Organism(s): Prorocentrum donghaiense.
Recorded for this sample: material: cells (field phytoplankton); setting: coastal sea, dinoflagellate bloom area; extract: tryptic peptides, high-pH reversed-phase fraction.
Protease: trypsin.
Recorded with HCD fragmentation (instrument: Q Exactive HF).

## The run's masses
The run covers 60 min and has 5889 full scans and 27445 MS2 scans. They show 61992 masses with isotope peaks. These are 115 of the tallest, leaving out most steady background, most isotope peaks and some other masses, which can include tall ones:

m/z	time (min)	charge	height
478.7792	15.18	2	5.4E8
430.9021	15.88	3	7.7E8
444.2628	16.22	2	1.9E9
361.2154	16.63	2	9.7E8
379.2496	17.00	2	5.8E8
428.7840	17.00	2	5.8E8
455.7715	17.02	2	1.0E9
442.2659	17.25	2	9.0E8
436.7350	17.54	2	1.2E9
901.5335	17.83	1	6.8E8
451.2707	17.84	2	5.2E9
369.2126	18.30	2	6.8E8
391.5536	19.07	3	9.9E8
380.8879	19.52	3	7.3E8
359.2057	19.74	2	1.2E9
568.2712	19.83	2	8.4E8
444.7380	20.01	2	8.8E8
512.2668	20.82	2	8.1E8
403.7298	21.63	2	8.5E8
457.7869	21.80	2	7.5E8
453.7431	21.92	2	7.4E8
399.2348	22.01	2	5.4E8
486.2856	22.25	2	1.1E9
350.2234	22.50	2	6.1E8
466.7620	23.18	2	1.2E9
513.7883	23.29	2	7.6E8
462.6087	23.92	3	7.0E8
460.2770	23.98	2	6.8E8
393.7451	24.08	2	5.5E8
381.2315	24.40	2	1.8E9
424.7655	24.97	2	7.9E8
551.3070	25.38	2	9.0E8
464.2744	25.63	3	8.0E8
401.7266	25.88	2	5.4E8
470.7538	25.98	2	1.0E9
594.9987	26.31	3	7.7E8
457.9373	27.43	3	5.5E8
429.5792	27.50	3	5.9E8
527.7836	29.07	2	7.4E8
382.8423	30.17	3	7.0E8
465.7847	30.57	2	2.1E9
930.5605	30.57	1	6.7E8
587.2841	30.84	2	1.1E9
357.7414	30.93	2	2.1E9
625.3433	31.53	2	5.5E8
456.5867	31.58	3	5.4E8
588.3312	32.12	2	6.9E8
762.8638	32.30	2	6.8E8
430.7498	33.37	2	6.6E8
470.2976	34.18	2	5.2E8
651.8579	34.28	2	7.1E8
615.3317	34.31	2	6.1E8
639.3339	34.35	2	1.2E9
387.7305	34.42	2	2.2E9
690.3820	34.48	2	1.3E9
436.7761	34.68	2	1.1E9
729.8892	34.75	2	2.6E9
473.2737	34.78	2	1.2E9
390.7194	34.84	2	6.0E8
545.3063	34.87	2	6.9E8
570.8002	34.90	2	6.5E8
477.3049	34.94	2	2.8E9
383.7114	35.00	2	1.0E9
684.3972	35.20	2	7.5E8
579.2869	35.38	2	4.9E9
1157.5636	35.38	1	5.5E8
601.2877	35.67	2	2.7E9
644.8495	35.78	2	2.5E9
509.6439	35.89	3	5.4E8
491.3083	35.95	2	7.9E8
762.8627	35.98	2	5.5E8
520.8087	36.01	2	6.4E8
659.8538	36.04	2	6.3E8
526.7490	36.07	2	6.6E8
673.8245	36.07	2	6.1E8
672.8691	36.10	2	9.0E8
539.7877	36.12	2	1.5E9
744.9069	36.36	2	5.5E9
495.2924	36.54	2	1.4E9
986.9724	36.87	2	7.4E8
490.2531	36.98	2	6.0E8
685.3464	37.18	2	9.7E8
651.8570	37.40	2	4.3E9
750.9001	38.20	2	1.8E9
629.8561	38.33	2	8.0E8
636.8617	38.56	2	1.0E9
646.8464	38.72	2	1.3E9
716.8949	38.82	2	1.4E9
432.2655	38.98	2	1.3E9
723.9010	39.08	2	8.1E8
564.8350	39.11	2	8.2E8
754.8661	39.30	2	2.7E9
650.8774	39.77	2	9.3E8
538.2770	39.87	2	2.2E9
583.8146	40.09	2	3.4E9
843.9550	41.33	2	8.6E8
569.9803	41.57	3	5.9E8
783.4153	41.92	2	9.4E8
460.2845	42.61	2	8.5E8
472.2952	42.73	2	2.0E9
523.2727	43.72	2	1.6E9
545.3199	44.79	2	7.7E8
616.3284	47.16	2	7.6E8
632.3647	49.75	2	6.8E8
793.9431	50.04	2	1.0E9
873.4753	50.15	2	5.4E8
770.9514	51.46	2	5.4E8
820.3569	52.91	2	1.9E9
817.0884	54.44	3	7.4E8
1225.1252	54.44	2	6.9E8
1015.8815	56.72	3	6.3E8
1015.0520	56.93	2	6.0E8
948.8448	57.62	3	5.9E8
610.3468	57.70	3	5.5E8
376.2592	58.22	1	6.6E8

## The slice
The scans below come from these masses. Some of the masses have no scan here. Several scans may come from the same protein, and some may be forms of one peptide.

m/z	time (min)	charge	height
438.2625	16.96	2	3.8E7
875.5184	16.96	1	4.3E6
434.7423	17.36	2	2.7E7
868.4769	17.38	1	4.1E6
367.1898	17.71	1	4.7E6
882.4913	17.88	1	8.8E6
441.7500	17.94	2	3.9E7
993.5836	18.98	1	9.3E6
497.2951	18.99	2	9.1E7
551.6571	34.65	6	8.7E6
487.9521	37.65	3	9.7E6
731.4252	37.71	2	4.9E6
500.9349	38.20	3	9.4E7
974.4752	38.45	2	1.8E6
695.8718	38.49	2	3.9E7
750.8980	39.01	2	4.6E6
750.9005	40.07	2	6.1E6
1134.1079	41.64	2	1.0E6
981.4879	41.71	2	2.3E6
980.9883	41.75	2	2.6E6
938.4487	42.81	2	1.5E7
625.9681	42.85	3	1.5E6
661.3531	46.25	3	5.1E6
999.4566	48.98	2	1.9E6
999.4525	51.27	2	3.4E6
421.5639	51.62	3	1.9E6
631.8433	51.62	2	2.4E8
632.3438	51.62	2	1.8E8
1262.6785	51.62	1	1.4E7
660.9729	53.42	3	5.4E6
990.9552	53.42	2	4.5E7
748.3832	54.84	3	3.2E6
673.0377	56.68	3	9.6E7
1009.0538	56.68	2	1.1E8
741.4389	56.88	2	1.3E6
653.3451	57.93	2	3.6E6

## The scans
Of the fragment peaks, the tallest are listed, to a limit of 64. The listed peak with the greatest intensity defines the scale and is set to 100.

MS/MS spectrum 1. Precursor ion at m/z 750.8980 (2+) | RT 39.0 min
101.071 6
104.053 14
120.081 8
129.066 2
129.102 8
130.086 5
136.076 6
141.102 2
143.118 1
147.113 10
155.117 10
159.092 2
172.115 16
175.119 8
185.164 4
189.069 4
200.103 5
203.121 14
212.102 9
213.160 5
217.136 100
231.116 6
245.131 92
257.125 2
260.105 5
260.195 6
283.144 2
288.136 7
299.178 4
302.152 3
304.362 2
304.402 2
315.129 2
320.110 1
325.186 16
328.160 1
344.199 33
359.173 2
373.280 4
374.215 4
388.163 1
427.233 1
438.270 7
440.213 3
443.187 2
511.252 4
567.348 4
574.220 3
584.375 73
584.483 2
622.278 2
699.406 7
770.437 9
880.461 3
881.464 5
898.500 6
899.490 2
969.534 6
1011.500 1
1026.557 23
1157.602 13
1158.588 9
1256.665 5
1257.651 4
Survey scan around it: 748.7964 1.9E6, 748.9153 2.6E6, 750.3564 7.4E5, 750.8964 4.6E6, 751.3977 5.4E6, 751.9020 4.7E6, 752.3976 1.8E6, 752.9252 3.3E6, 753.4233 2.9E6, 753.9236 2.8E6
Possible identities:
1) MIVMGAQADPNLLK [75%]
Labelled peaks: 147.113 is y1; 260.195 is y2; 373.280 is y3; 584.375 is y5; 699.406 is y6; 770.437 is y7; 898.500 is y8; 969.534 is y9; 1026.557 is y10; 1157.602 is y11; 1256.665 is y12; 245.131 is b2; 344.199 is b3; 129.102 is y1-H2O; 130.086 is y1-NH3; 567.348 is y5-NH3; 881.464 is y8-NH3; 217.136 is a2; 129.066 is int. GA; 185.164 is int. IV-CO; 189.069 is int. MG; 200.103 is int. AQ; 203.121 is int. VM-CO; 212.102 is int. PN; 213.160 is int. IV; 231.116 is int. VM; 257.125 is int. GAQ; 260.105 is int. MGA; 288.136 is int. VMG; 315.129 is int. QAD; 325.186 is int. PNL; 328.160 is int. GAQA; 359.173 is int. VMGA; 388.163 is int. MGAQ; 438.270 is int. PNLL; 440.213 is int. DPNL; 101.071 is immonium Q; 104.053 is immonium M

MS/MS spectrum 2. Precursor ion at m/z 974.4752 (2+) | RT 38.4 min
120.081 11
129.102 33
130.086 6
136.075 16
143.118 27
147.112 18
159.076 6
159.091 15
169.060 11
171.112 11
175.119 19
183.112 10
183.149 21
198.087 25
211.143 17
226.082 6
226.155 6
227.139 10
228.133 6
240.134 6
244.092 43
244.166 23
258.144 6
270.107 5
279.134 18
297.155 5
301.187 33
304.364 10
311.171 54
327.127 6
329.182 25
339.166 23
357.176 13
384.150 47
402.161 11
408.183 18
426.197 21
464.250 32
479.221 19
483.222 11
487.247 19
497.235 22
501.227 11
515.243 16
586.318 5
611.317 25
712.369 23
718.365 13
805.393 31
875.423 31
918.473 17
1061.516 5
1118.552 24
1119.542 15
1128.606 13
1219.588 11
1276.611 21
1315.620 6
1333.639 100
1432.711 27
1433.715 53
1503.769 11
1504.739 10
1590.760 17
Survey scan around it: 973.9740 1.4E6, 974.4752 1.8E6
Possible identities:
1) EGGISAVGGTGSVYTFYGPK as its M+1 isotope [99%]
Labelled peaks: 147.112 is y1; 244.166 is y2; 301.187 is y3; 464.250 is y4; 611.317 is y5; 712.369 is y6; 875.423 is y7; 1061.516 is y9; 1118.552 is y10; 1219.588 is y11; 1276.611 is y12; 1333.639 is y13; 1432.711 is y14; 1503.769 is y15; 1590.760 is y16; 244.092 is b3; 357.176 is b4; 515.243 is b6; 129.102 is y1-H2O; 130.086 is y1-NH3; 226.155 is y2-H2O; 227.139 is y2-NH3; 1315.620 is y13-H2O; 169.060 is b2-H2O; 226.082 is b3-H2O; 339.166 is b4-H2O; 426.197 is b5-H2O; 497.235 is b6-H2O; 159.076 is a2; 329.182 is a4; 487.247 is a6; 143.118 is int. GI-CO; 171.112 is int. GI; 228.133 is int. GGI; 240.134 is int. GIS-H2O; 258.144 is int. GIS; 120.081 is immonium F; 136.075 is immonium Y; 1433.715 is y14 iso1

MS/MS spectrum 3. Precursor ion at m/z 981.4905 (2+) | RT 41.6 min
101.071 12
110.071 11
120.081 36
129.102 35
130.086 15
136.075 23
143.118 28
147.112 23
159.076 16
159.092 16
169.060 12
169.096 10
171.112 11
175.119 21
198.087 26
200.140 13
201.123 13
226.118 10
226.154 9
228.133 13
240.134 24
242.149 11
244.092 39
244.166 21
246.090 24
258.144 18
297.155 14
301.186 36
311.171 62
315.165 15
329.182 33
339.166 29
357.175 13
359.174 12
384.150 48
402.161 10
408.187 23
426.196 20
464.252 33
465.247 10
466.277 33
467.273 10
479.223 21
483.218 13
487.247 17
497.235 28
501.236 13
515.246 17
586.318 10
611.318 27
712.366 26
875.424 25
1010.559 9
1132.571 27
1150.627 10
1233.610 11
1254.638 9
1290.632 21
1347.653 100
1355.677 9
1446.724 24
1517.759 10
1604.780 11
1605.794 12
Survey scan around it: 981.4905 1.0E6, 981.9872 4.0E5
Possible identities:
1) EGGISAVGGTGSIYTFYGPK as its M+1 isotope [99%]
Labelled peaks: 147.112 is y1; 244.166 is y2; 301.186 is y3; 464.252 is y4; 611.318 is y5; 712.366 is y6; 875.424 is y7; 1132.571 is y10; 1233.610 is y11; 1290.632 is y12; 1347.653 is y13; 1446.724 is y14; 1517.759 is y15; 1604.780 is y16; 244.092 is b3; 357.175 is b4; 515.246 is b6; 129.102 is y1-H2O; 130.086 is y1-NH3; 226.154 is y2-H2O; 169.060 is b2-H2O; 339.166 is b4-H2O; 426.196 is b5-H2O; 497.235 is b6-H2O; 159.076 is a2; 329.182 is a4; 487.247 is a6; 143.118 is int. GI-CO; 171.112 is int. GI; 201.123 is int. IS; 228.133 is int. GGI; 240.134 is int. GIS-H2O; 258.144 is int. GIS; 315.165 is int. GGIS; 120.081 is immonium F; 136.075 is immonium Y; 1605.794 is y16 iso1

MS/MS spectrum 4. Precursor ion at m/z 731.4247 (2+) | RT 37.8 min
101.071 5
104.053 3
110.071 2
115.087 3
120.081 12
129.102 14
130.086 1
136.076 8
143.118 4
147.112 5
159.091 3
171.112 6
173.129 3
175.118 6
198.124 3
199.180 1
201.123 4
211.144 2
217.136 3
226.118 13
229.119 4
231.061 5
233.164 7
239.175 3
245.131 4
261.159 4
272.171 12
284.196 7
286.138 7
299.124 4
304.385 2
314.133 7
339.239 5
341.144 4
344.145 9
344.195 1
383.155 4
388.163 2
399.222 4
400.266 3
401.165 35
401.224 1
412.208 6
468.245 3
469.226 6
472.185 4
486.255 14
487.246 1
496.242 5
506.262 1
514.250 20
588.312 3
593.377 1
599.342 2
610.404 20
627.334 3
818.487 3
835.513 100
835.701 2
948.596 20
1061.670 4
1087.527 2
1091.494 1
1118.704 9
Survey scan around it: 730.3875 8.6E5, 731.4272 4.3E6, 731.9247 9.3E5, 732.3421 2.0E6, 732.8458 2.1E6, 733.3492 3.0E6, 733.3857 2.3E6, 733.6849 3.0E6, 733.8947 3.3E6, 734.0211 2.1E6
Possible identities:
1) DDLGLLPQPLKPR [99%]
Labelled peaks: 175.118 is y1; 272.171 is y2; 400.266 is y3; 610.404 is y5; 835.513 is y7; 948.596 is y8; 1118.704 is y10; 231.061 is b2; 344.145 is b3; 401.165 is b4; 514.250 is b5; 627.334 is b6; 593.377 is y5-NH3; 818.487 is y7-NH3; 383.155 is b4-H2O; 496.242 is b5-H2O; 486.255 is a5; 599.342 is a6; 143.118 is int. LG-CO; 171.112 is int. LG; 198.124 is int. PQ-CO; 201.123 is int. DL-CO; 211.144 is int. LP; 226.118 is int. PQ; 229.119 is int. DL; 284.196 is int. LGL; 286.138 is int. DLG; 339.239 is int. PLK; 399.222 is int. DLGL; 101.071 is immonium Q

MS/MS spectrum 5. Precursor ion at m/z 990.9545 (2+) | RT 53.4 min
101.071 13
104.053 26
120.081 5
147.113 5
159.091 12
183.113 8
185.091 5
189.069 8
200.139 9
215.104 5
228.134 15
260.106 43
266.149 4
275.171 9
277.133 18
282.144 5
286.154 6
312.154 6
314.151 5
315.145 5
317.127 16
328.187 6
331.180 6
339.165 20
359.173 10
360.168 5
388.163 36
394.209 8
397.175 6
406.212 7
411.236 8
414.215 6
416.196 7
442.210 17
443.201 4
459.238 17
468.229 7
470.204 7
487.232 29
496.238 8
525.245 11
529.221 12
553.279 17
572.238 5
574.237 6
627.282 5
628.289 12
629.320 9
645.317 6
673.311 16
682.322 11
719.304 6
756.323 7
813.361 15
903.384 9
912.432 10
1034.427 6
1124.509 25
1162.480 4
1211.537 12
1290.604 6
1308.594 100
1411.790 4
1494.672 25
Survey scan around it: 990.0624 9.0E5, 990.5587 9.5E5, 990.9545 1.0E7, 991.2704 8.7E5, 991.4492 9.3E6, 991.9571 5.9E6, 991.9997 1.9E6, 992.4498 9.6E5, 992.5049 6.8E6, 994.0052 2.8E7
Possible identities:
1) AGMQVWPSPDVMEFMGAK [99%]
Labelled peaks: 147.113 is y1; 275.171 is y3; 406.212 is y4; 553.279 is y5; 682.322 is y6; 813.361 is y7; 912.432 is y8; 1124.509 is y10; 1211.537 is y11; 1308.594 is y12; 1494.672 is y13; 260.106 is b3; 388.163 is b4; 487.232 is b5; 673.311 is b6; 200.139 is y2-H2O; 470.204 is b5-NH3; 101.071 is a2; 360.168 is a4; 459.238 is a5; 645.317 is a6; 185.091 is int. PS; 189.069 is int. GM; 215.104 is int. DV; 228.134 is int. QV; 282.144 is int. PSP; 286.154 is int. VW; 312.154 is int. PDV; 317.127 is int. GMQ; 359.173 is int. MQV; 414.215 is int. QVW; 416.196 is int. GMQV; 496.238 is int. PSPDV; 572.238 is int. PDVME; 627.282 is int. PSPDVM; 719.304 is int. PDVMEF; 104.053 is immonium M; 120.081 is immonium F; 159.091 is immonium W

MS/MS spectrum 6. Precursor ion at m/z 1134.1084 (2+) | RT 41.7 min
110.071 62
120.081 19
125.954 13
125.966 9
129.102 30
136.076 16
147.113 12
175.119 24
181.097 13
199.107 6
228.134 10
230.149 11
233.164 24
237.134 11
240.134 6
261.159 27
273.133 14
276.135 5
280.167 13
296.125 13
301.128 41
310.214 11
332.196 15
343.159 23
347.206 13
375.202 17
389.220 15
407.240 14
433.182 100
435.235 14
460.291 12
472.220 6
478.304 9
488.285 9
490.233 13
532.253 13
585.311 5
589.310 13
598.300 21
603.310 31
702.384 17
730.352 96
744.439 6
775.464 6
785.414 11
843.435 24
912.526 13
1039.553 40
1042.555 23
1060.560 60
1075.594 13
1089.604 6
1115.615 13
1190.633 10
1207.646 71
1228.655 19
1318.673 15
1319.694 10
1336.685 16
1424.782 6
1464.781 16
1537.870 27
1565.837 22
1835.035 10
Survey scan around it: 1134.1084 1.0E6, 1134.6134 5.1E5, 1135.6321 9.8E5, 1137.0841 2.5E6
Possible identities:
1) IFAGVDVTKEPAPVLPTVHYN [99%]
Labelled peaks: 296.125 is y2; 433.182 is y3; 532.253 is y4; 730.352 is y6; 843.435 is y7; 1039.553 is y9; 1207.646 is y11; 1336.685 is y12; 1464.781 is y13; 1565.837 is y14; 261.159 is b2; 332.196 is b3; 389.220 is b4; 488.285 is b5; 603.310 is b6; 702.384 is b7; 1060.560 is b10; 1228.655 is b12; 1424.782 is b14; 1537.870 is b15; 1835.035 is b18; 1190.633 is y11-NH3; 1318.673 is y12-H2O; 585.311 is b6-H2O; 785.414 is b8-H2O; 1042.555 is b10-H2O; 233.164 is a2; 460.291 is a5; 181.097 is int. PT-H2O; 199.107 is int. PT; 228.134 is int. AGV; 230.149 is int. TK; 237.134 is int. VH; 273.133 is int. HY-CO; 276.135 is int. FAG; 301.128 is int. HY; 310.214 is int. PVL; 343.159 is int. AGVD; 375.202 is int. FAGV; 435.235 is int. PTVH; 478.304 is int. PAPVL; 598.300 is int. PTVHY; 110.071 is immonium H; 120.081 is immonium F; 136.076 is immonium Y

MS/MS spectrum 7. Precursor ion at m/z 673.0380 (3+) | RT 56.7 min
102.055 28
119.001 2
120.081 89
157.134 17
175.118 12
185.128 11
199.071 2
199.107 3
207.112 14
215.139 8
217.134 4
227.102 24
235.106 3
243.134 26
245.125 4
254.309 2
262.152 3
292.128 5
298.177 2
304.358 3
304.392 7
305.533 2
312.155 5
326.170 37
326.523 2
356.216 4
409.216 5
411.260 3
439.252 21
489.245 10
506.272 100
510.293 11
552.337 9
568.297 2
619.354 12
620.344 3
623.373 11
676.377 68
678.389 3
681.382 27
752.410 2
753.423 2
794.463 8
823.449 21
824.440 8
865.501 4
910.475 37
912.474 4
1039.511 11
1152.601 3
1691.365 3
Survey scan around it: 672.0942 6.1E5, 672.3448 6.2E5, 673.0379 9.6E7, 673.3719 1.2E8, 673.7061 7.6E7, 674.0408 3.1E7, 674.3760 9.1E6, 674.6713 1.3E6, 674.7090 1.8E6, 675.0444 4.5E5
Possible identities:
1) LAPEVILELESFGLPFSR [99%]
Labelled peaks: 175.118 is y1; 262.152 is y2; 409.216 is y3; 506.272 is y4; 619.354 is y5; 676.377 is y6; 823.449 is y7; 910.475 is y8; 1039.511 is y9; 1152.601 is y10; 185.128 is b2; 510.293 is b5; 623.373 is b6; 865.501 is b8; 245.125 is y2-NH3; 489.245 is y4-NH3; 568.297 is y10-NH3²⁺; 157.134 is a2; 199.107 is int. PE-CO; 207.112 is int. SF-CO; 215.139 is int. LE-CO; 227.102 is int. PE; 235.106 is int. SF; 243.134 is int. LE; 292.128 is int. SFG; 326.170 is int. PEV; 356.216 is int. ILE; 439.252 is int. PEVI; 552.337 is int. PEVIL; 681.382 is int. PEVILE; 102.055 is immonium E; 120.081 is immonium F

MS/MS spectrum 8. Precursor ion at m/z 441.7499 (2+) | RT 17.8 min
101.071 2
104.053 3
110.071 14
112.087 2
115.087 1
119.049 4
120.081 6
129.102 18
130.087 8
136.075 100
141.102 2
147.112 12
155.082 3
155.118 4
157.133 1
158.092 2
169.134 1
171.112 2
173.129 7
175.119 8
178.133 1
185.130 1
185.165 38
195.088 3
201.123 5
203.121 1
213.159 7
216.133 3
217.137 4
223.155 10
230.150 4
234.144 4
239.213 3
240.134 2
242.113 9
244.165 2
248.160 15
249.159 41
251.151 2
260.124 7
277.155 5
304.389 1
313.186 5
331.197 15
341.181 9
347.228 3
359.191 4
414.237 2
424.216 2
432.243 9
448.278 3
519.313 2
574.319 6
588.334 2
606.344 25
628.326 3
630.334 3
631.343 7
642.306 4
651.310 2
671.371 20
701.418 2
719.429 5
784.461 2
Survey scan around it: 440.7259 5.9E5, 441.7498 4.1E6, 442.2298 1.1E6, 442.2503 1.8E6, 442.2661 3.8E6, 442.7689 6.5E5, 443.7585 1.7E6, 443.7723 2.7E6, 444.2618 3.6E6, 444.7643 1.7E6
Possible identities:
1) YLSATVTK [99%]
Labelled peaks: 147.112 is y1; 248.160 is y2; 347.228 is y3; 448.278 is y4; 519.313 is y5; 606.344 is y6; 719.429 is y7; 277.155 is b2; 129.102 is y1-H2O; 130.087 is y1-NH3; 230.150 is y2-H2O; 588.334 is y6-H2O; 701.418 is y7-H2O; 249.159 is a2; 173.129 is int. LS-CO; 201.123 is int. LS; 242.113 is int. SAT-H2O; 260.124 is int. SAT; 359.191 is int. SATV; 136.075 is immonium Y

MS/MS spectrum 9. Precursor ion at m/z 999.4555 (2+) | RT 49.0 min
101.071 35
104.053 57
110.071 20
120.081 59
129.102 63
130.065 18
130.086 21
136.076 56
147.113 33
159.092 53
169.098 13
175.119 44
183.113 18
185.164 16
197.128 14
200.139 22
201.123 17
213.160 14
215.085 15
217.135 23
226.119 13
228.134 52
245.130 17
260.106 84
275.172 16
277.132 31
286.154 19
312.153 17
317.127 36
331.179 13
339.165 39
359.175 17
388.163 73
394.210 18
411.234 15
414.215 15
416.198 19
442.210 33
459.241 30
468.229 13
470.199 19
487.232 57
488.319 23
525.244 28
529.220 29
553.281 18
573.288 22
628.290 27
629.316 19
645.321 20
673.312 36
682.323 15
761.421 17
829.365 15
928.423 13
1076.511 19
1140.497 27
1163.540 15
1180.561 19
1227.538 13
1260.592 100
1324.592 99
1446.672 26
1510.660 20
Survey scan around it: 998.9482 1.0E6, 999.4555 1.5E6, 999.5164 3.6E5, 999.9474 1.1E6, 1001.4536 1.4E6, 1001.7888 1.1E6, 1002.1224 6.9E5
Possible identities:
1) AGMQVWPSPDVM[+15.9949]EFMGAK as its M+1 isotope [99%]
Labelled peaks: 147.113 is y1; 275.172 is y3; 553.281 is y5; 682.323 is y6; 829.365 is y7; 928.423 is y8; 1140.497 is y10; 1227.538 is y11; 1324.592 is y12; 1510.660 is y13; 260.106 is b3; 388.163 is b4; 487.232 is b5; 673.312 is b6; 129.102 is y1-H2O; 130.086 is y1-NH3; 200.139 is y2-H2O; 201.123 is y2-NH3; 1076.511 is y10-CH4SO; 1163.540 is y11-CH4SO; 1260.592 is y12-CH4SO; 1446.672 is y13-CH4SO; 101.071 is a2; 459.241 is a5; 645.321 is a6; 228.134 is int. QV; 286.154 is int. VW; 312.153 is int. PDV; 317.127 is int. GMQ; 359.175 is int. MQV; 414.215 is int. QVW; 416.198 is int. GMQV; 104.053 is immonium M; 120.081 is immonium F; 159.092 is immonium W

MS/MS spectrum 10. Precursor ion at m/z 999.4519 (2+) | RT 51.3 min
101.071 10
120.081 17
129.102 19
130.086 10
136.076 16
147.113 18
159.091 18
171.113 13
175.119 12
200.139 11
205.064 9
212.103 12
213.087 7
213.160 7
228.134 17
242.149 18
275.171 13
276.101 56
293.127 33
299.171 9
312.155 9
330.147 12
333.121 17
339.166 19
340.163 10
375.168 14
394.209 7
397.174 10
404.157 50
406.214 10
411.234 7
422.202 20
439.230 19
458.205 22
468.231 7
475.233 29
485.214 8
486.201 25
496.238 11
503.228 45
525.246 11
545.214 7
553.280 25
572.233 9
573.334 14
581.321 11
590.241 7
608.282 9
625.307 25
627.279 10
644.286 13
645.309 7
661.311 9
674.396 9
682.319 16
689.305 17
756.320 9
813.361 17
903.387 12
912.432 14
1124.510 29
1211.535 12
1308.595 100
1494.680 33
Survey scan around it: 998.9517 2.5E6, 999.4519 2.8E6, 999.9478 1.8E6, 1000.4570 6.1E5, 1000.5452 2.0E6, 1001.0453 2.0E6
Possible identities:
1) AGM[+15.9949]QVWPSPDVMEFMGAK as its M+1 isotope [99%]
Labelled peaks: 147.113 is y1; 275.171 is y3; 406.214 is y4; 553.280 is y5; 682.319 is y6; 813.361 is y7; 912.432 is y8; 1124.510 is y10; 1211.535 is y11; 1308.595 is y12; 1494.680 is y13; 276.101 is b3; 404.157 is b4; 503.228 is b5; 689.305 is b6; 129.102 is y1-H2O; 130.086 is y1-NH3; 200.139 is y2-H2O; 212.103 is b3-CH4SO; 340.163 is b4-CH4SO; 439.230 is b5-CH4SO; 485.214 is b5-H2O; 486.201 is b5-NH3; 625.307 is b6-CH4SO; 101.071 is a2; 475.233 is a5; 661.311 is a6; 205.064 is int. GM[+15.9949]; 213.087 is int. PD; 228.134 is int. QV; 312.155 is int. PDV; 333.121 is int. GM[+15.9949]Q; 375.168 is int. M[+15.9949]QV; 397.174 is int. PSPD; 496.238 is int. PSPDV; 627.279 is int. PSPDVM; 120.081 is immonium F; 159.091 is immonium W

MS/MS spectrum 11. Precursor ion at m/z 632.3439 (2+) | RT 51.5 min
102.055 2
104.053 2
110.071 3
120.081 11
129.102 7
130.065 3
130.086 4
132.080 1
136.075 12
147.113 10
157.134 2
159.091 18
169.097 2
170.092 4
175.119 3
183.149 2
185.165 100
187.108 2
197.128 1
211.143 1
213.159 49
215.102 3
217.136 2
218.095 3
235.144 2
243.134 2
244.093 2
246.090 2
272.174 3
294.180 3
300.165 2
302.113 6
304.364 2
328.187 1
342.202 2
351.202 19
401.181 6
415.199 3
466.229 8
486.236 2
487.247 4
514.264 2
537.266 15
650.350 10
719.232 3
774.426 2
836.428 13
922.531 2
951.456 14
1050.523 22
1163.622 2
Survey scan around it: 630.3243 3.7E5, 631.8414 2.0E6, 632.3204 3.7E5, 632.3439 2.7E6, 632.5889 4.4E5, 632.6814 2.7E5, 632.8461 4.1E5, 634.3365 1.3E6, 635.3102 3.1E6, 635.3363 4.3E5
Possible identities:
1) VIVDWLADGFK as its M+1 isotope [99%]
Labelled peaks: 147.113 is y1; 294.180 is y2; 351.202 is y3; 466.229 is y4; 537.266 is y5; 650.350 is y6; 836.428 is y7; 951.456 is y8; 1050.523 is y9; 213.159 is b2; 129.102 is y1-H2O; 130.086 is y1-NH3; 185.165 is a2; 187.108 is int. VD-CO; 215.102 is int. VD; 244.093 is int. ADG; 302.113 is int. DW; 328.187 is int. IVD; 401.181 is int. VDW; 415.199 is int. DWL; 486.236 is int. DWLA; 514.264 is int. IVDW; 120.081 is immonium F; 159.091 is immonium W

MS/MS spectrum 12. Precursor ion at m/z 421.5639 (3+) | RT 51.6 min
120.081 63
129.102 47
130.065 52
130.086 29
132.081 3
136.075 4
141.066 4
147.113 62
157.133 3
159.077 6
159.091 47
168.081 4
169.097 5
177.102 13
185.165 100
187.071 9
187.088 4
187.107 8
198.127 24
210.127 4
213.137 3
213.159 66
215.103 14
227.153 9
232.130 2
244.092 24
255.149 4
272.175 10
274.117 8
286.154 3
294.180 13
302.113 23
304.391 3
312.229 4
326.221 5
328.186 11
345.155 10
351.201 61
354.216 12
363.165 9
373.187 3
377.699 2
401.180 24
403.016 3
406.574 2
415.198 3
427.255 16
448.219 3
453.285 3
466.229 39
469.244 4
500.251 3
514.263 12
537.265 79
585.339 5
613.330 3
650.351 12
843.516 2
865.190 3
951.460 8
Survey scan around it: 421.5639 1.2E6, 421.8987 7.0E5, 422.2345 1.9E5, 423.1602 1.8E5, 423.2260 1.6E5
Possible identities:
1) VIVDWLADGFK [99%]
Labelled peaks: 147.113 is y1; 294.180 is y2; 351.201 is y3; 466.229 is y4; 537.265 is y5; 650.351 is y6; 951.460 is y8; 213.159 is b2; 312.229 is b3; 427.255 is b4; 613.330 is b5; 129.102 is y1-H2O; 130.086 is y1-NH3; 448.219 is y4-H2O; 185.165 is a2; 585.339 is a5; 159.077 is int. AD-CO; 187.071 is int. AD; 187.107 is int. VD-CO; 215.103 is int. VD; 244.092 is int. ADG; 274.117 is int. DW-CO; 302.113 is int. DW; 328.186 is int. IVD; 401.180 is int. VDW; 415.198 is int. DWL; 514.263 is int. IVDW; 120.081 is immonium F; 159.091 is immonium W

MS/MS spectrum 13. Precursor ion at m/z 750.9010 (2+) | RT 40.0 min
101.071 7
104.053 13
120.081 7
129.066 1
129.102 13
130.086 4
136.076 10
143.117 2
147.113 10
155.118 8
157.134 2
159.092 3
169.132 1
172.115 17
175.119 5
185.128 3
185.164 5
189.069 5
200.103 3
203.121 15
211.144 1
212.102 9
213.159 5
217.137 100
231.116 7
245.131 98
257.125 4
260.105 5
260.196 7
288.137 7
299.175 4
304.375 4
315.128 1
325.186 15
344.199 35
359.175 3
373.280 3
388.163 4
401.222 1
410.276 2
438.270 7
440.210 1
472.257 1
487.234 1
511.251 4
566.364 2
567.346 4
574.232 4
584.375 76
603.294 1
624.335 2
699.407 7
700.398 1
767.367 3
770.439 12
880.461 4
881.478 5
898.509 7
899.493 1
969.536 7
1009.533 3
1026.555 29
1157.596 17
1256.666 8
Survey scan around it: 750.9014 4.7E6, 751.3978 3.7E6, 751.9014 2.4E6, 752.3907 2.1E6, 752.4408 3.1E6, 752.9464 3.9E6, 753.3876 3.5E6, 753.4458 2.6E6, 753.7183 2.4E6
Possible identities:
1) MIVMGAQADPNLLK [75%]
Labelled peaks: 147.113 is y1; 260.196 is y2; 373.280 is y3; 584.375 is y5; 699.407 is y6; 770.439 is y7; 969.536 is y9; 1026.555 is y10; 1157.596 is y11; 1256.666 is y12; 245.131 is b2; 344.199 is b3; 603.294 is b6; 129.102 is y1-H2O; 130.086 is y1-NH3; 567.346 is y5-NH3; 881.478 is y8-NH3; 1009.533 is y10-NH3; 217.137 is a2; 129.066 is int. GA; 185.164 is int. IV-CO; 189.069 is int. MG; 200.103 is int. AQ; 203.121 is int. VM-CO; 212.102 is int. PN; 213.159 is int. IV; 231.116 is int. VM; 257.125 is int. GAQ; 260.105 is int. MGA; 288.137 is int. VMG; 315.128 is int. QAD; 325.186 is int. PNL; 359.175 is int. VMGA; 388.163 is int. MGAQ; 401.222 is int. IVMG; 438.270 is int. PNLL; 440.210 is int. DPNL; 101.071 is immonium Q; 104.053 is immonium M

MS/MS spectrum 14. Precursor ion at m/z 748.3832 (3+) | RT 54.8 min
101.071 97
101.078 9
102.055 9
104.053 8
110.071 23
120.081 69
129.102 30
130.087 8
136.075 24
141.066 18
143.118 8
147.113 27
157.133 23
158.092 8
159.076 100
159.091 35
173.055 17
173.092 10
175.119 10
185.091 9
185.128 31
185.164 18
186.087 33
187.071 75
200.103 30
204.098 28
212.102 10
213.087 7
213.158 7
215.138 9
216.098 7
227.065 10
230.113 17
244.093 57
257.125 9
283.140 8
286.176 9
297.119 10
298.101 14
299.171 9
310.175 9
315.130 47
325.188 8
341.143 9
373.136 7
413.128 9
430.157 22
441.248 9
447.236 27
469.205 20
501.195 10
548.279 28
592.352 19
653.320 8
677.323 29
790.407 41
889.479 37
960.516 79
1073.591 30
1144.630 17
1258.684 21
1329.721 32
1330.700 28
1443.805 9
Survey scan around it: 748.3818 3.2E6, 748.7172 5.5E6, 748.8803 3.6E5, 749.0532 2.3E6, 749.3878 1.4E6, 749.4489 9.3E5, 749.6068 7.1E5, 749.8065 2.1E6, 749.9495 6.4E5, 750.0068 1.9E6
Possible identities:
1) DAQDAQTAIANAIAVLETHYK [99%]
Labelled peaks: 147.113 is y1; 310.175 is y2; 447.236 is y3; 548.279 is y4; 677.323 is y5; 790.407 is y6; 889.479 is y7; 960.516 is y8; 1073.591 is y9; 1144.630 is y10; 1258.684 is y11; 1329.721 is y12; 187.071 is b2; 315.130 is b3; 430.157 is b4; 501.195 is b5; 129.102 is y1-H2O; 130.087 is y1-NH3; 297.119 is b3-H2O; 298.101 is b3-NH3; 413.128 is b4-NH3; 159.076 is a2; 157.133 is int. AI-CO; 158.092 is int. AN-CO; 173.092 is int. TA; 185.128 is int. AI; 185.164 is int. VL-CO; 186.087 is int. AN; 200.103 is int. AQ; 212.102 is int. QT-H2O; 213.158 is int. VL; 216.098 is int. QD-CO; 230.113 is int. QT; 244.093 is int. QD; 257.125 is int. ANA; 286.176 is int. TAI; 299.171 is int. IAN; 101.071 is immonium Q; 102.055 is immonium E; 110.071 is immonium H; 136.075 is immonium Y

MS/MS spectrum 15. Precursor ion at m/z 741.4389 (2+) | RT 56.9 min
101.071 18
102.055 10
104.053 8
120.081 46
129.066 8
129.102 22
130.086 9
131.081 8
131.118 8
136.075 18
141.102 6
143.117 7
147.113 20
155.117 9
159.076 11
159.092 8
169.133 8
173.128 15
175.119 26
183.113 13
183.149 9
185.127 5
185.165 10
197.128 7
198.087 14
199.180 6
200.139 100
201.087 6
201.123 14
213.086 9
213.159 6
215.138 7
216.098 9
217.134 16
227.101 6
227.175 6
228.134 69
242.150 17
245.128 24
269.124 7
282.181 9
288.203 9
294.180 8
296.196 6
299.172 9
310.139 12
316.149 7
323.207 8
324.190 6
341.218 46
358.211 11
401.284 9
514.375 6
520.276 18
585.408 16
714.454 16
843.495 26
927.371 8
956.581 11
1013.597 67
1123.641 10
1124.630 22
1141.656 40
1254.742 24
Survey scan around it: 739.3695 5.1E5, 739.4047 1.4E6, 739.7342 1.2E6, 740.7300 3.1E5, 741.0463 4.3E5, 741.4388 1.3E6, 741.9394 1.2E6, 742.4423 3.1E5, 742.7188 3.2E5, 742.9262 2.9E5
Possible identities:
1) NLLQGLEEALLLR [99%]
Labelled peaks: 175.119 is y1; 288.203 is y2; 401.284 is y3; 514.375 is y4; 585.408 is y5; 714.454 is y6; 843.495 is y7; 956.581 is y8; 1013.597 is y9; 1141.656 is y10; 1254.742 is y11; 228.134 is b2; 341.218 is b3; 1123.641 is y10-H2O; 1124.630 is y10-NH3; 323.207 is b3-H2O; 324.190 is b3-NH3; 200.139 is a2; 185.127 is int. AL; 199.180 is int. LL-CO; 201.087 is int. EA; 227.175 is int. LL; 242.150 is int. LQ; 299.172 is int. LQG; 101.071 is immonium Q; 102.055 is immonium E

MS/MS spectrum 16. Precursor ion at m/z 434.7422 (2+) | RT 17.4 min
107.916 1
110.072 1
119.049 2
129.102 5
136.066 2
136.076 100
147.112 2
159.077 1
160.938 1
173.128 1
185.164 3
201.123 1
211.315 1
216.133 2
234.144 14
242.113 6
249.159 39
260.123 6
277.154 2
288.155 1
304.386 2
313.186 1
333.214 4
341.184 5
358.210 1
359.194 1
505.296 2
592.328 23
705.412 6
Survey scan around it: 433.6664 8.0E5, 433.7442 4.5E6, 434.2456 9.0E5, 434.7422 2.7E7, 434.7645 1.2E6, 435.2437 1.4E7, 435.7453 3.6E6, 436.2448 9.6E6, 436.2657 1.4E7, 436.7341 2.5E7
Possible identities:
1) YLSATVSK [99%]
Labelled peaks: 147.112 is y1; 234.144 is y2; 333.214 is y3; 505.296 is y5; 592.328 is y6; 705.412 is y7; 277.154 is b2; 129.102 is y1-H2O; 216.133 is y2-H2O; 288.155 is y6-NH3²⁺; 249.159 is a2; 159.077 is int. SA; 173.128 is int. LS-CO; 201.123 is int. LS; 242.113 is int. SAT-H2O; 260.123 is int. SAT; 359.194 is int. SATV; 136.076 is immonium Y

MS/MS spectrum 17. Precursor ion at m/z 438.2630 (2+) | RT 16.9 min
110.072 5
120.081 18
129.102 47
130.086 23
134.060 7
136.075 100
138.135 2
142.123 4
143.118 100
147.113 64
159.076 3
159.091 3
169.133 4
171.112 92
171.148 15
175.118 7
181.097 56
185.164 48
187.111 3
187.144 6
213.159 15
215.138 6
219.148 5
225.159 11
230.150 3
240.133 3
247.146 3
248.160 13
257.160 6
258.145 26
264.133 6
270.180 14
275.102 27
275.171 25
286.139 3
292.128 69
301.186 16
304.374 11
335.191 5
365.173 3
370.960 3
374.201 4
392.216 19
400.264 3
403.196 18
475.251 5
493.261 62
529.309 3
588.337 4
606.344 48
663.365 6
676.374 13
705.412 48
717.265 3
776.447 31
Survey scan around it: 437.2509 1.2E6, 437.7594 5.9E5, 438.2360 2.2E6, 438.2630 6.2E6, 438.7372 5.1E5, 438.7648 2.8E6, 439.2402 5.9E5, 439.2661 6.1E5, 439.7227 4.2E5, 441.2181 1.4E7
Possible identities:
1) VAVITGSTK [99%]
Labelled peaks: 147.113 is y1; 248.160 is y2; 335.191 is y3; 392.216 is y4; 493.261 is y5; 606.344 is y6; 705.412 is y7; 776.447 is y8; 171.112 is b2; 270.180 is b3; 129.102 is y1-H2O; 130.086 is y1-NH3; 230.150 is y2-H2O; 374.201 is y4-H2O; 475.251 is y5-H2O; 588.337 is y6-H2O; 143.118 is a2; 159.076 is int. TG; 185.164 is int. VI-CO; 187.144 is int. IT-CO; 213.159 is int. VI; 215.138 is int. IT

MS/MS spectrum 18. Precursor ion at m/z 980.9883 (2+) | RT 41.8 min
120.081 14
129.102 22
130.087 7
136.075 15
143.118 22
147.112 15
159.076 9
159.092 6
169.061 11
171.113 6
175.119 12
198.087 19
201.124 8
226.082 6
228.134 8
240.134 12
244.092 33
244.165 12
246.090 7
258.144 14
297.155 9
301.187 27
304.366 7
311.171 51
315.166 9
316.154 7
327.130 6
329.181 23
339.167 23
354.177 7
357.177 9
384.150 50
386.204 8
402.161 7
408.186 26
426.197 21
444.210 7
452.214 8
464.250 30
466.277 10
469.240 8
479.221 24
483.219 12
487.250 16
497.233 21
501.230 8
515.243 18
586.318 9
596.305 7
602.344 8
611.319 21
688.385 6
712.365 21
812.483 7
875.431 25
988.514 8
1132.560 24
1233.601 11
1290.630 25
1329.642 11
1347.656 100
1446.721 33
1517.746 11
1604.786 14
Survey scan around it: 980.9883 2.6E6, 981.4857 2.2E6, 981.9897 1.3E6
Possible identities:
1) EGGISAVGGTGSIYTFYGPK [99%]
Labelled peaks: 147.112 is y1; 244.165 is y2; 301.187 is y3; 464.250 is y4; 611.319 is y5; 712.365 is y6; 875.431 is y7; 988.514 is y8; 1132.560 is y10; 1233.601 is y11; 1290.630 is y12; 1347.656 is y13; 1446.721 is y14; 1517.746 is y15; 1604.786 is y16; 244.092 is b3; 357.177 is b4; 444.210 is b5; 515.243 is b6; 129.102 is y1-H2O; 130.087 is y1-NH3; 1329.642 is y13-H2O; 169.061 is b2-H2O; 226.082 is b3-H2O; 339.167 is b4-H2O; 426.197 is b5-H2O; 497.233 is b6-H2O; 596.305 is b7-H2O; 159.076 is a2; 329.181 is a4; 487.250 is a6; 143.118 is int. GI-CO; 171.113 is int. GI; 201.124 is int. IS; 228.134 is int. GGI; 240.134 is int. GIS-H2O; 258.144 is int. GIS; 315.166 is int. GGIS; 120.081 is immonium F; 136.075 is immonium Y

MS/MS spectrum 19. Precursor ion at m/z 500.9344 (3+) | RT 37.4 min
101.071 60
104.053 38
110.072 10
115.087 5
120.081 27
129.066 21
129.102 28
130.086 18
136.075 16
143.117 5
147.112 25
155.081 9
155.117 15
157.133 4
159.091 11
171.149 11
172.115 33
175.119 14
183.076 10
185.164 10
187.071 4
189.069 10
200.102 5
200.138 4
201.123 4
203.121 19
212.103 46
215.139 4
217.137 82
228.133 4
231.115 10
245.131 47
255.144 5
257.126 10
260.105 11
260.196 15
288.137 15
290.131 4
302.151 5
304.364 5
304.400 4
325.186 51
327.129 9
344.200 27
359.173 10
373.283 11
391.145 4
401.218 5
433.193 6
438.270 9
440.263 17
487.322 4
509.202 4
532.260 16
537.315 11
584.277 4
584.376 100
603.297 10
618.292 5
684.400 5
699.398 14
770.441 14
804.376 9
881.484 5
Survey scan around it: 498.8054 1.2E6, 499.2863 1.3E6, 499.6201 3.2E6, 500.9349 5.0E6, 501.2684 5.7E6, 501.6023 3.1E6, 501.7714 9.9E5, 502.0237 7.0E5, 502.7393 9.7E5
Possible identities:
1) MIVMGAQADPNLLK [75%]
Labelled peaks: 147.112 is y1; 260.196 is y2; 373.283 is y3; 487.322 is y4; 584.376 is y5; 699.398 is y6; 770.441 is y7; 245.131 is b2; 344.200 is b3; 532.260 is b5; 603.297 is b6; 129.102 is y1-H2O; 130.086 is y1-NH3; 217.137 is a2; 129.066 is int. GA; 187.071 is int. AD; 189.069 is int. MG; 200.102 is int. AQ; 200.138 is int. NL-CO; 203.121 is int. VM-CO; 212.103 is int. PN; 228.133 is int. NL; 231.115 is int. VM; 257.126 is int. GAQ; 260.105 is int. MGA; 288.137 is int. VMG; 325.186 is int. PNL; 327.129 is int. DPN; 359.173 is int. VMGA; 401.218 is int. IVMG; 438.270 is int. PNLL; 101.071 is immonium Q; 104.053 is immonium M

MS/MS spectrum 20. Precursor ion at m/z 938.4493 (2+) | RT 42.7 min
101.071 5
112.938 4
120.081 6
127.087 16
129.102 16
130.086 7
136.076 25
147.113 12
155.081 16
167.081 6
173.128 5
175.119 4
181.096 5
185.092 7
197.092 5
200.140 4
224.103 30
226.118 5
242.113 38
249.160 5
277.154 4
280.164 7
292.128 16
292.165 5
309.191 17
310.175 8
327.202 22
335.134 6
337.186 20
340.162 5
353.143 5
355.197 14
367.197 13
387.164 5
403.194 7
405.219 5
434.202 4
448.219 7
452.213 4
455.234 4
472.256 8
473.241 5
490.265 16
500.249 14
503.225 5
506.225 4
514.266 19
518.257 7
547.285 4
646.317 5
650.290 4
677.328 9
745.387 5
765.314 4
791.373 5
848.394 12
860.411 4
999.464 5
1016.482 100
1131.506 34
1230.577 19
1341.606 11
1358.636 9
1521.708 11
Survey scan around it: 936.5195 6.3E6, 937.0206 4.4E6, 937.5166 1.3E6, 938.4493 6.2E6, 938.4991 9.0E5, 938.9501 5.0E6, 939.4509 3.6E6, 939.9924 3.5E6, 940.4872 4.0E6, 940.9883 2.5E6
Possible identities:
1) GPSLYQVDPAGNYFGYK [99%]
Labelled peaks: 147.113 is y1; 310.175 is y2; 367.197 is y3; 514.266 is y4; 677.328 is y5; 791.373 is y6; 848.394 is y7; 1016.482 is y9; 1131.506 is y10; 1230.577 is y11; 1358.636 is y12; 1521.708 is y13; 155.081 is b2; 242.113 is b3; 355.197 is b4; 518.257 is b5; 646.317 is b6; 745.387 is b7; 860.411 is b8; 129.102 is y1-H2O; 130.086 is y1-NH3; 292.165 is y2-H2O; 999.464 is y9-NH3; 1341.606 is y12-NH3; 224.103 is b3-H2O; 337.186 is b4-H2O; 500.249 is b5-H2O; 127.087 is a2; 327.202 is a4; 490.265 is a5; 167.081 is int. PS-H2O; 185.092 is int. PS; 226.118 is int. PAG; 249.160 is int. LY-CO; 277.154 is int. LY; 292.128 is int. YQ; 335.134 is int. GNY; 340.162 is int. PAGN; 503.225 is int. PAGNY; 506.225 is int. YQVD; 650.290 is int. PAGNYF; 101.071 is immonium Q; 120.081 is immonium F; 136.076 is immonium Y

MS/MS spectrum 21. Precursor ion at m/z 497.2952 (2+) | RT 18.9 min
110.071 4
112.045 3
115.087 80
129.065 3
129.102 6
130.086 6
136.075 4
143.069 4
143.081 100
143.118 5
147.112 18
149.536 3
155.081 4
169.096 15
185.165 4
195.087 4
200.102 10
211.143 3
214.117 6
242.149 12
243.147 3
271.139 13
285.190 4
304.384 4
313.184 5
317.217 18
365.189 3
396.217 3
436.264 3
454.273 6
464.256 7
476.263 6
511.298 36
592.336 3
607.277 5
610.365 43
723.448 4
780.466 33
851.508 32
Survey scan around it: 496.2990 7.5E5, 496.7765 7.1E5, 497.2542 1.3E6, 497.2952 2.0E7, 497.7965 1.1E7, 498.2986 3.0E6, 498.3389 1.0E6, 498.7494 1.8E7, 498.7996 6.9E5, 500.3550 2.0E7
Possible identities:
1) AAAGLVGHGLK [99%]
Labelled peaks: 147.112 is y1; 317.217 is y3; 454.273 is y4; 511.298 is y5; 610.365 is y6; 723.448 is y7; 780.466 is y8; 851.508 is y9; 143.081 is b2; 214.117 is b3; 271.139 is b4; 129.102 is y1-H2O; 130.086 is y1-NH3; 436.264 is y4-H2O; 115.087 is a2; 129.065 is int. AG; 195.087 is int. GH; 200.102 is int. AAG; 242.149 is int. AGL; 313.184 is int. AAGL; 365.189 is int. GHGL; 110.071 is immonium H

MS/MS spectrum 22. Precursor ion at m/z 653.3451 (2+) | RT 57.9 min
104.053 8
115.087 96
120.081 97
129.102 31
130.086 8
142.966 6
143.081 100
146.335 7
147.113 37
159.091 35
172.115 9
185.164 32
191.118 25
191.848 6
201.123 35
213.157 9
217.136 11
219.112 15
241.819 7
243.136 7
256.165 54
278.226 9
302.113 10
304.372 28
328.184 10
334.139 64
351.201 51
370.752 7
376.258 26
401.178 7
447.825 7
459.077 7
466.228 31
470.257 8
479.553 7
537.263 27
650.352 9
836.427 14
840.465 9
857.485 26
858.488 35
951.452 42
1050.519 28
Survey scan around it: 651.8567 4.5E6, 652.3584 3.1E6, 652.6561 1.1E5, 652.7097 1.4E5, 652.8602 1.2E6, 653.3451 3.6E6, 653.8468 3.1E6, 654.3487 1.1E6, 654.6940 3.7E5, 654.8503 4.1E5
Relative to scan 12, this peptide measures about 43.01 Da heavier. Recurring here: that scan's y1, y3, y4, y5, y6 and y8. Moved by the same mass: that scan's b2 to 256.165, b4 to 470.257.
Possible identities:
1) [+43.0058]-VIVDWLADGFK [85%]
Labelled peaks: 147.113 is y1; 351.201 is y3; 466.228 is y4; 537.263 is y5; 650.352 is y6; 836.427 is y7; 951.452 is y8; 1050.519 is y9; 143.081 is b1; 256.165 is b2; 470.257 is b4; 840.465 is b7; 129.102 is y1-H2O; 130.086 is y1-NH3; 115.087 is a1; 185.164 is int. IV-CO; 213.157 is int. IV; 302.113 is int. DW; 328.184 is int. IVD; 401.178 is int. VDW; 120.081 is immonium F; 159.091 is immonium W

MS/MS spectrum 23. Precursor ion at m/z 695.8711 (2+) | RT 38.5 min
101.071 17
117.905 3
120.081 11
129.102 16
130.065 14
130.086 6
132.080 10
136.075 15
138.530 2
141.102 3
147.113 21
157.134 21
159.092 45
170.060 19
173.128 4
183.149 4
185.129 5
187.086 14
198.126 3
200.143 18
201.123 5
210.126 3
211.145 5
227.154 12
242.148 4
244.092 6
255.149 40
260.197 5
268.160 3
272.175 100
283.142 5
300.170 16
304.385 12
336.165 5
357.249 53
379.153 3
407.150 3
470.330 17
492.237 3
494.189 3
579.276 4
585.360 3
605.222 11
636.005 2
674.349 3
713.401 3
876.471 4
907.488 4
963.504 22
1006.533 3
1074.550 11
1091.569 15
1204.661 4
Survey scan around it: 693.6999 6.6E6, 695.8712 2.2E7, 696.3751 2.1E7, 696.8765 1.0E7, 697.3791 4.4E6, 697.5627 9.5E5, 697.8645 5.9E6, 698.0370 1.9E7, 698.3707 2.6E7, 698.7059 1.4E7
Possible identities:
1) WIQSYQDLPLK [99%]
Labelled peaks: 147.113 is y1; 260.197 is y2; 357.249 is y3; 470.330 is y4; 585.360 is y5; 876.471 is y7; 963.504 is y8; 1091.569 is y9; 1204.661 is y10; 300.170 is b2; 129.102 is y1-H2O; 130.086 is y1-NH3; 1074.550 is y9-NH3; 272.175 is a2; 183.149 is int. LP-CO; 211.145 is int. LP; 242.148 is int. IQ; 244.092 is int. QD; 494.189 is int. SYQD; 101.071 is immonium Q; 136.075 is immonium Y; 159.092 is immonium W

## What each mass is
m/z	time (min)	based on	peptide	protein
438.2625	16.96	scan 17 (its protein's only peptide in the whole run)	VAVITGSTK	Protochlorophyllide reductase (A0ABN9PRD0) (rests on one peptide)
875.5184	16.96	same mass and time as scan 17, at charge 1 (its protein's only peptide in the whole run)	VAVITGSTK	Protochlorophyllide reductase (A0ABN9PRD0) (rests on one peptide)
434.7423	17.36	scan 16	YLSATVSK	a variant or close relative of Uncharacterized protein (A0ABN9UVS5)
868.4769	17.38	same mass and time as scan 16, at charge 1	YLSATVSK	a variant or close relative of Uncharacterized protein (A0ABN9UVS5)
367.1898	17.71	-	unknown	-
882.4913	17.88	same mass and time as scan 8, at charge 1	YLSATVTK	Uncharacterized protein (A0ABN9UVS5)
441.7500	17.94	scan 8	YLSATVTK	Uncharacterized protein (A0ABN9UVS5)
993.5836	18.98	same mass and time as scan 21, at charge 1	AAAGLVGHGLK	FAD-dependent oxidoreductase 2 FAD-binding domain-containing protein (A0ABN9XPX0)
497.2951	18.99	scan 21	AAAGLVGHGLK	FAD-dependent oxidoreductase 2 FAD-binding domain-containing protein (A0ABN9XPX0)
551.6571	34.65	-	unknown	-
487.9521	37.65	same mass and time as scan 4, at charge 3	DDLGLLPQPLKPR	DUF6815 domain-containing protein (A0ABN9V6D5)
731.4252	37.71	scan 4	DDLGLLPQPLKPR	DUF6815 domain-containing protein (A0ABN9V6D5)
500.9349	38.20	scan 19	MIVMGAQADPNLLK (uncertain)	-
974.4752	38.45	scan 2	EGGISAVGGTGSVYTFYGPK as its M+1 isotope	DUF6815 domain-containing protein (A0ABN9V6D5)
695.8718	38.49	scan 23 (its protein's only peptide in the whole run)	WIQSYQDLPLK	proline--tRNA ligase (A0ABN9QWG1) (rests on one peptide)
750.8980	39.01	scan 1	MIVMGAQADPNLLK (uncertain)	-
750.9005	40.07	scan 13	MIVMGAQADPNLLK (uncertain)	-
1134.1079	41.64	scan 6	IFAGVDVTKEPAPVLPTVHYN	FAD-dependent oxidoreductase 2 FAD-binding domain-containing protein (A0ABN9XPX0)
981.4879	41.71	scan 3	EGGISAVGGTGSIYTFYGPK as its M+1 isotope	DUF6815 domain-containing protein (A0ABN9V6D5)
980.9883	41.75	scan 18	EGGISAVGGTGSIYTFYGPK	DUF6815 domain-containing protein (A0ABN9V6D5)
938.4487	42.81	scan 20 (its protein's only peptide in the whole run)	GPSLYQVDPAGNYFGYK	Proteasome subunit alpha type (A0ABN9Y4F4) (rests on one peptide)
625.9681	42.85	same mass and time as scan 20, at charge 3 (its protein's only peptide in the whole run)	GPSLYQVDPAGNYFGYK	Proteasome subunit alpha type (A0ABN9Y4F4) (rests on one peptide)
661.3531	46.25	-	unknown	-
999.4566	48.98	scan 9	AGMQVWPSPDVM[+15.9949]EFMGAK as its M+1 isotope	DUF6815 domain-containing protein (A0ABN9V6D5)
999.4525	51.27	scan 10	AGM[+15.9949]QVWPSPDVMEFMGAK as its M+1 isotope	DUF6815 domain-containing protein (A0ABN9V6D5)
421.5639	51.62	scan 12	VIVDWLADGFK	Uncharacterized protein (A0ABN9UVS5)
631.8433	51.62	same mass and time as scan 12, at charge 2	VIVDWLADGFK	Uncharacterized protein (A0ABN9UVS5)
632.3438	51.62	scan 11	VIVDWLADGFK as its M+1 isotope	Uncharacterized protein (A0ABN9UVS5)
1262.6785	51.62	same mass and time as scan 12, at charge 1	VIVDWLADGFK	Uncharacterized protein (A0ABN9UVS5)
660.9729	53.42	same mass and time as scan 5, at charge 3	AGMQVWPSPDVMEFMGAK	DUF6815 domain-containing protein (A0ABN9V6D5)
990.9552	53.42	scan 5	AGMQVWPSPDVMEFMGAK	DUF6815 domain-containing protein (A0ABN9V6D5)
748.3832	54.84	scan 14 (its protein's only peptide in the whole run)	DAQDAQTAIANAIAVLETHYK	Uncharacterized protein (A0ABN9QXG9) (rests on one peptide)
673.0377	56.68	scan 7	LAPEVILELESFGLPFSR	FAD-dependent oxidoreductase 2 FAD-binding domain-containing protein (A0ABN9XPX0)
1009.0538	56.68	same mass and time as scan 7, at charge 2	LAPEVILELESFGLPFSR	FAD-dependent oxidoreductase 2 FAD-binding domain-containing protein (A0ABN9XPX0)
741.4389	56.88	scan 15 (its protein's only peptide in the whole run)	NLLQGLEEALLLR	EF-hand domain-containing protein (A0ABN9TFA5) (rests on one peptide)
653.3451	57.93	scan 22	[+43.0058]-VIVDWLADGFK	Uncharacterized protein (A0ABN9UVS5)

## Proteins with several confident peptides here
- Scans 2, 3, 4, 5, 9, 10 and 18: 4 peptides of DUF6815 domain-containing protein (PCOR1329_LOCUS55103, A0ABN9V6D5, Prorocentrum cordatum). These scans cover residues 134-146, 241-258, 419-438 and 888-907 of its 1064 residues.
- Scans 6, 7 and 21: 3 peptides of FAD-dependent oxidoreductase 2 FAD-binding domain-containing protein (PCOR1329_LOCUS77574, A0ABN9XPX0, Prorocentrum cordatum). These scans cover residues 92-102, 161-178 and 412-432 of its 489 residues.
- Scans 8, 11, 12, 16 and 22: 3 peptides of Uncharacterized protein (PCOR1329_LOCUS51729, A0ABN9UVS5, Prorocentrum cordatum) or of its close relatives.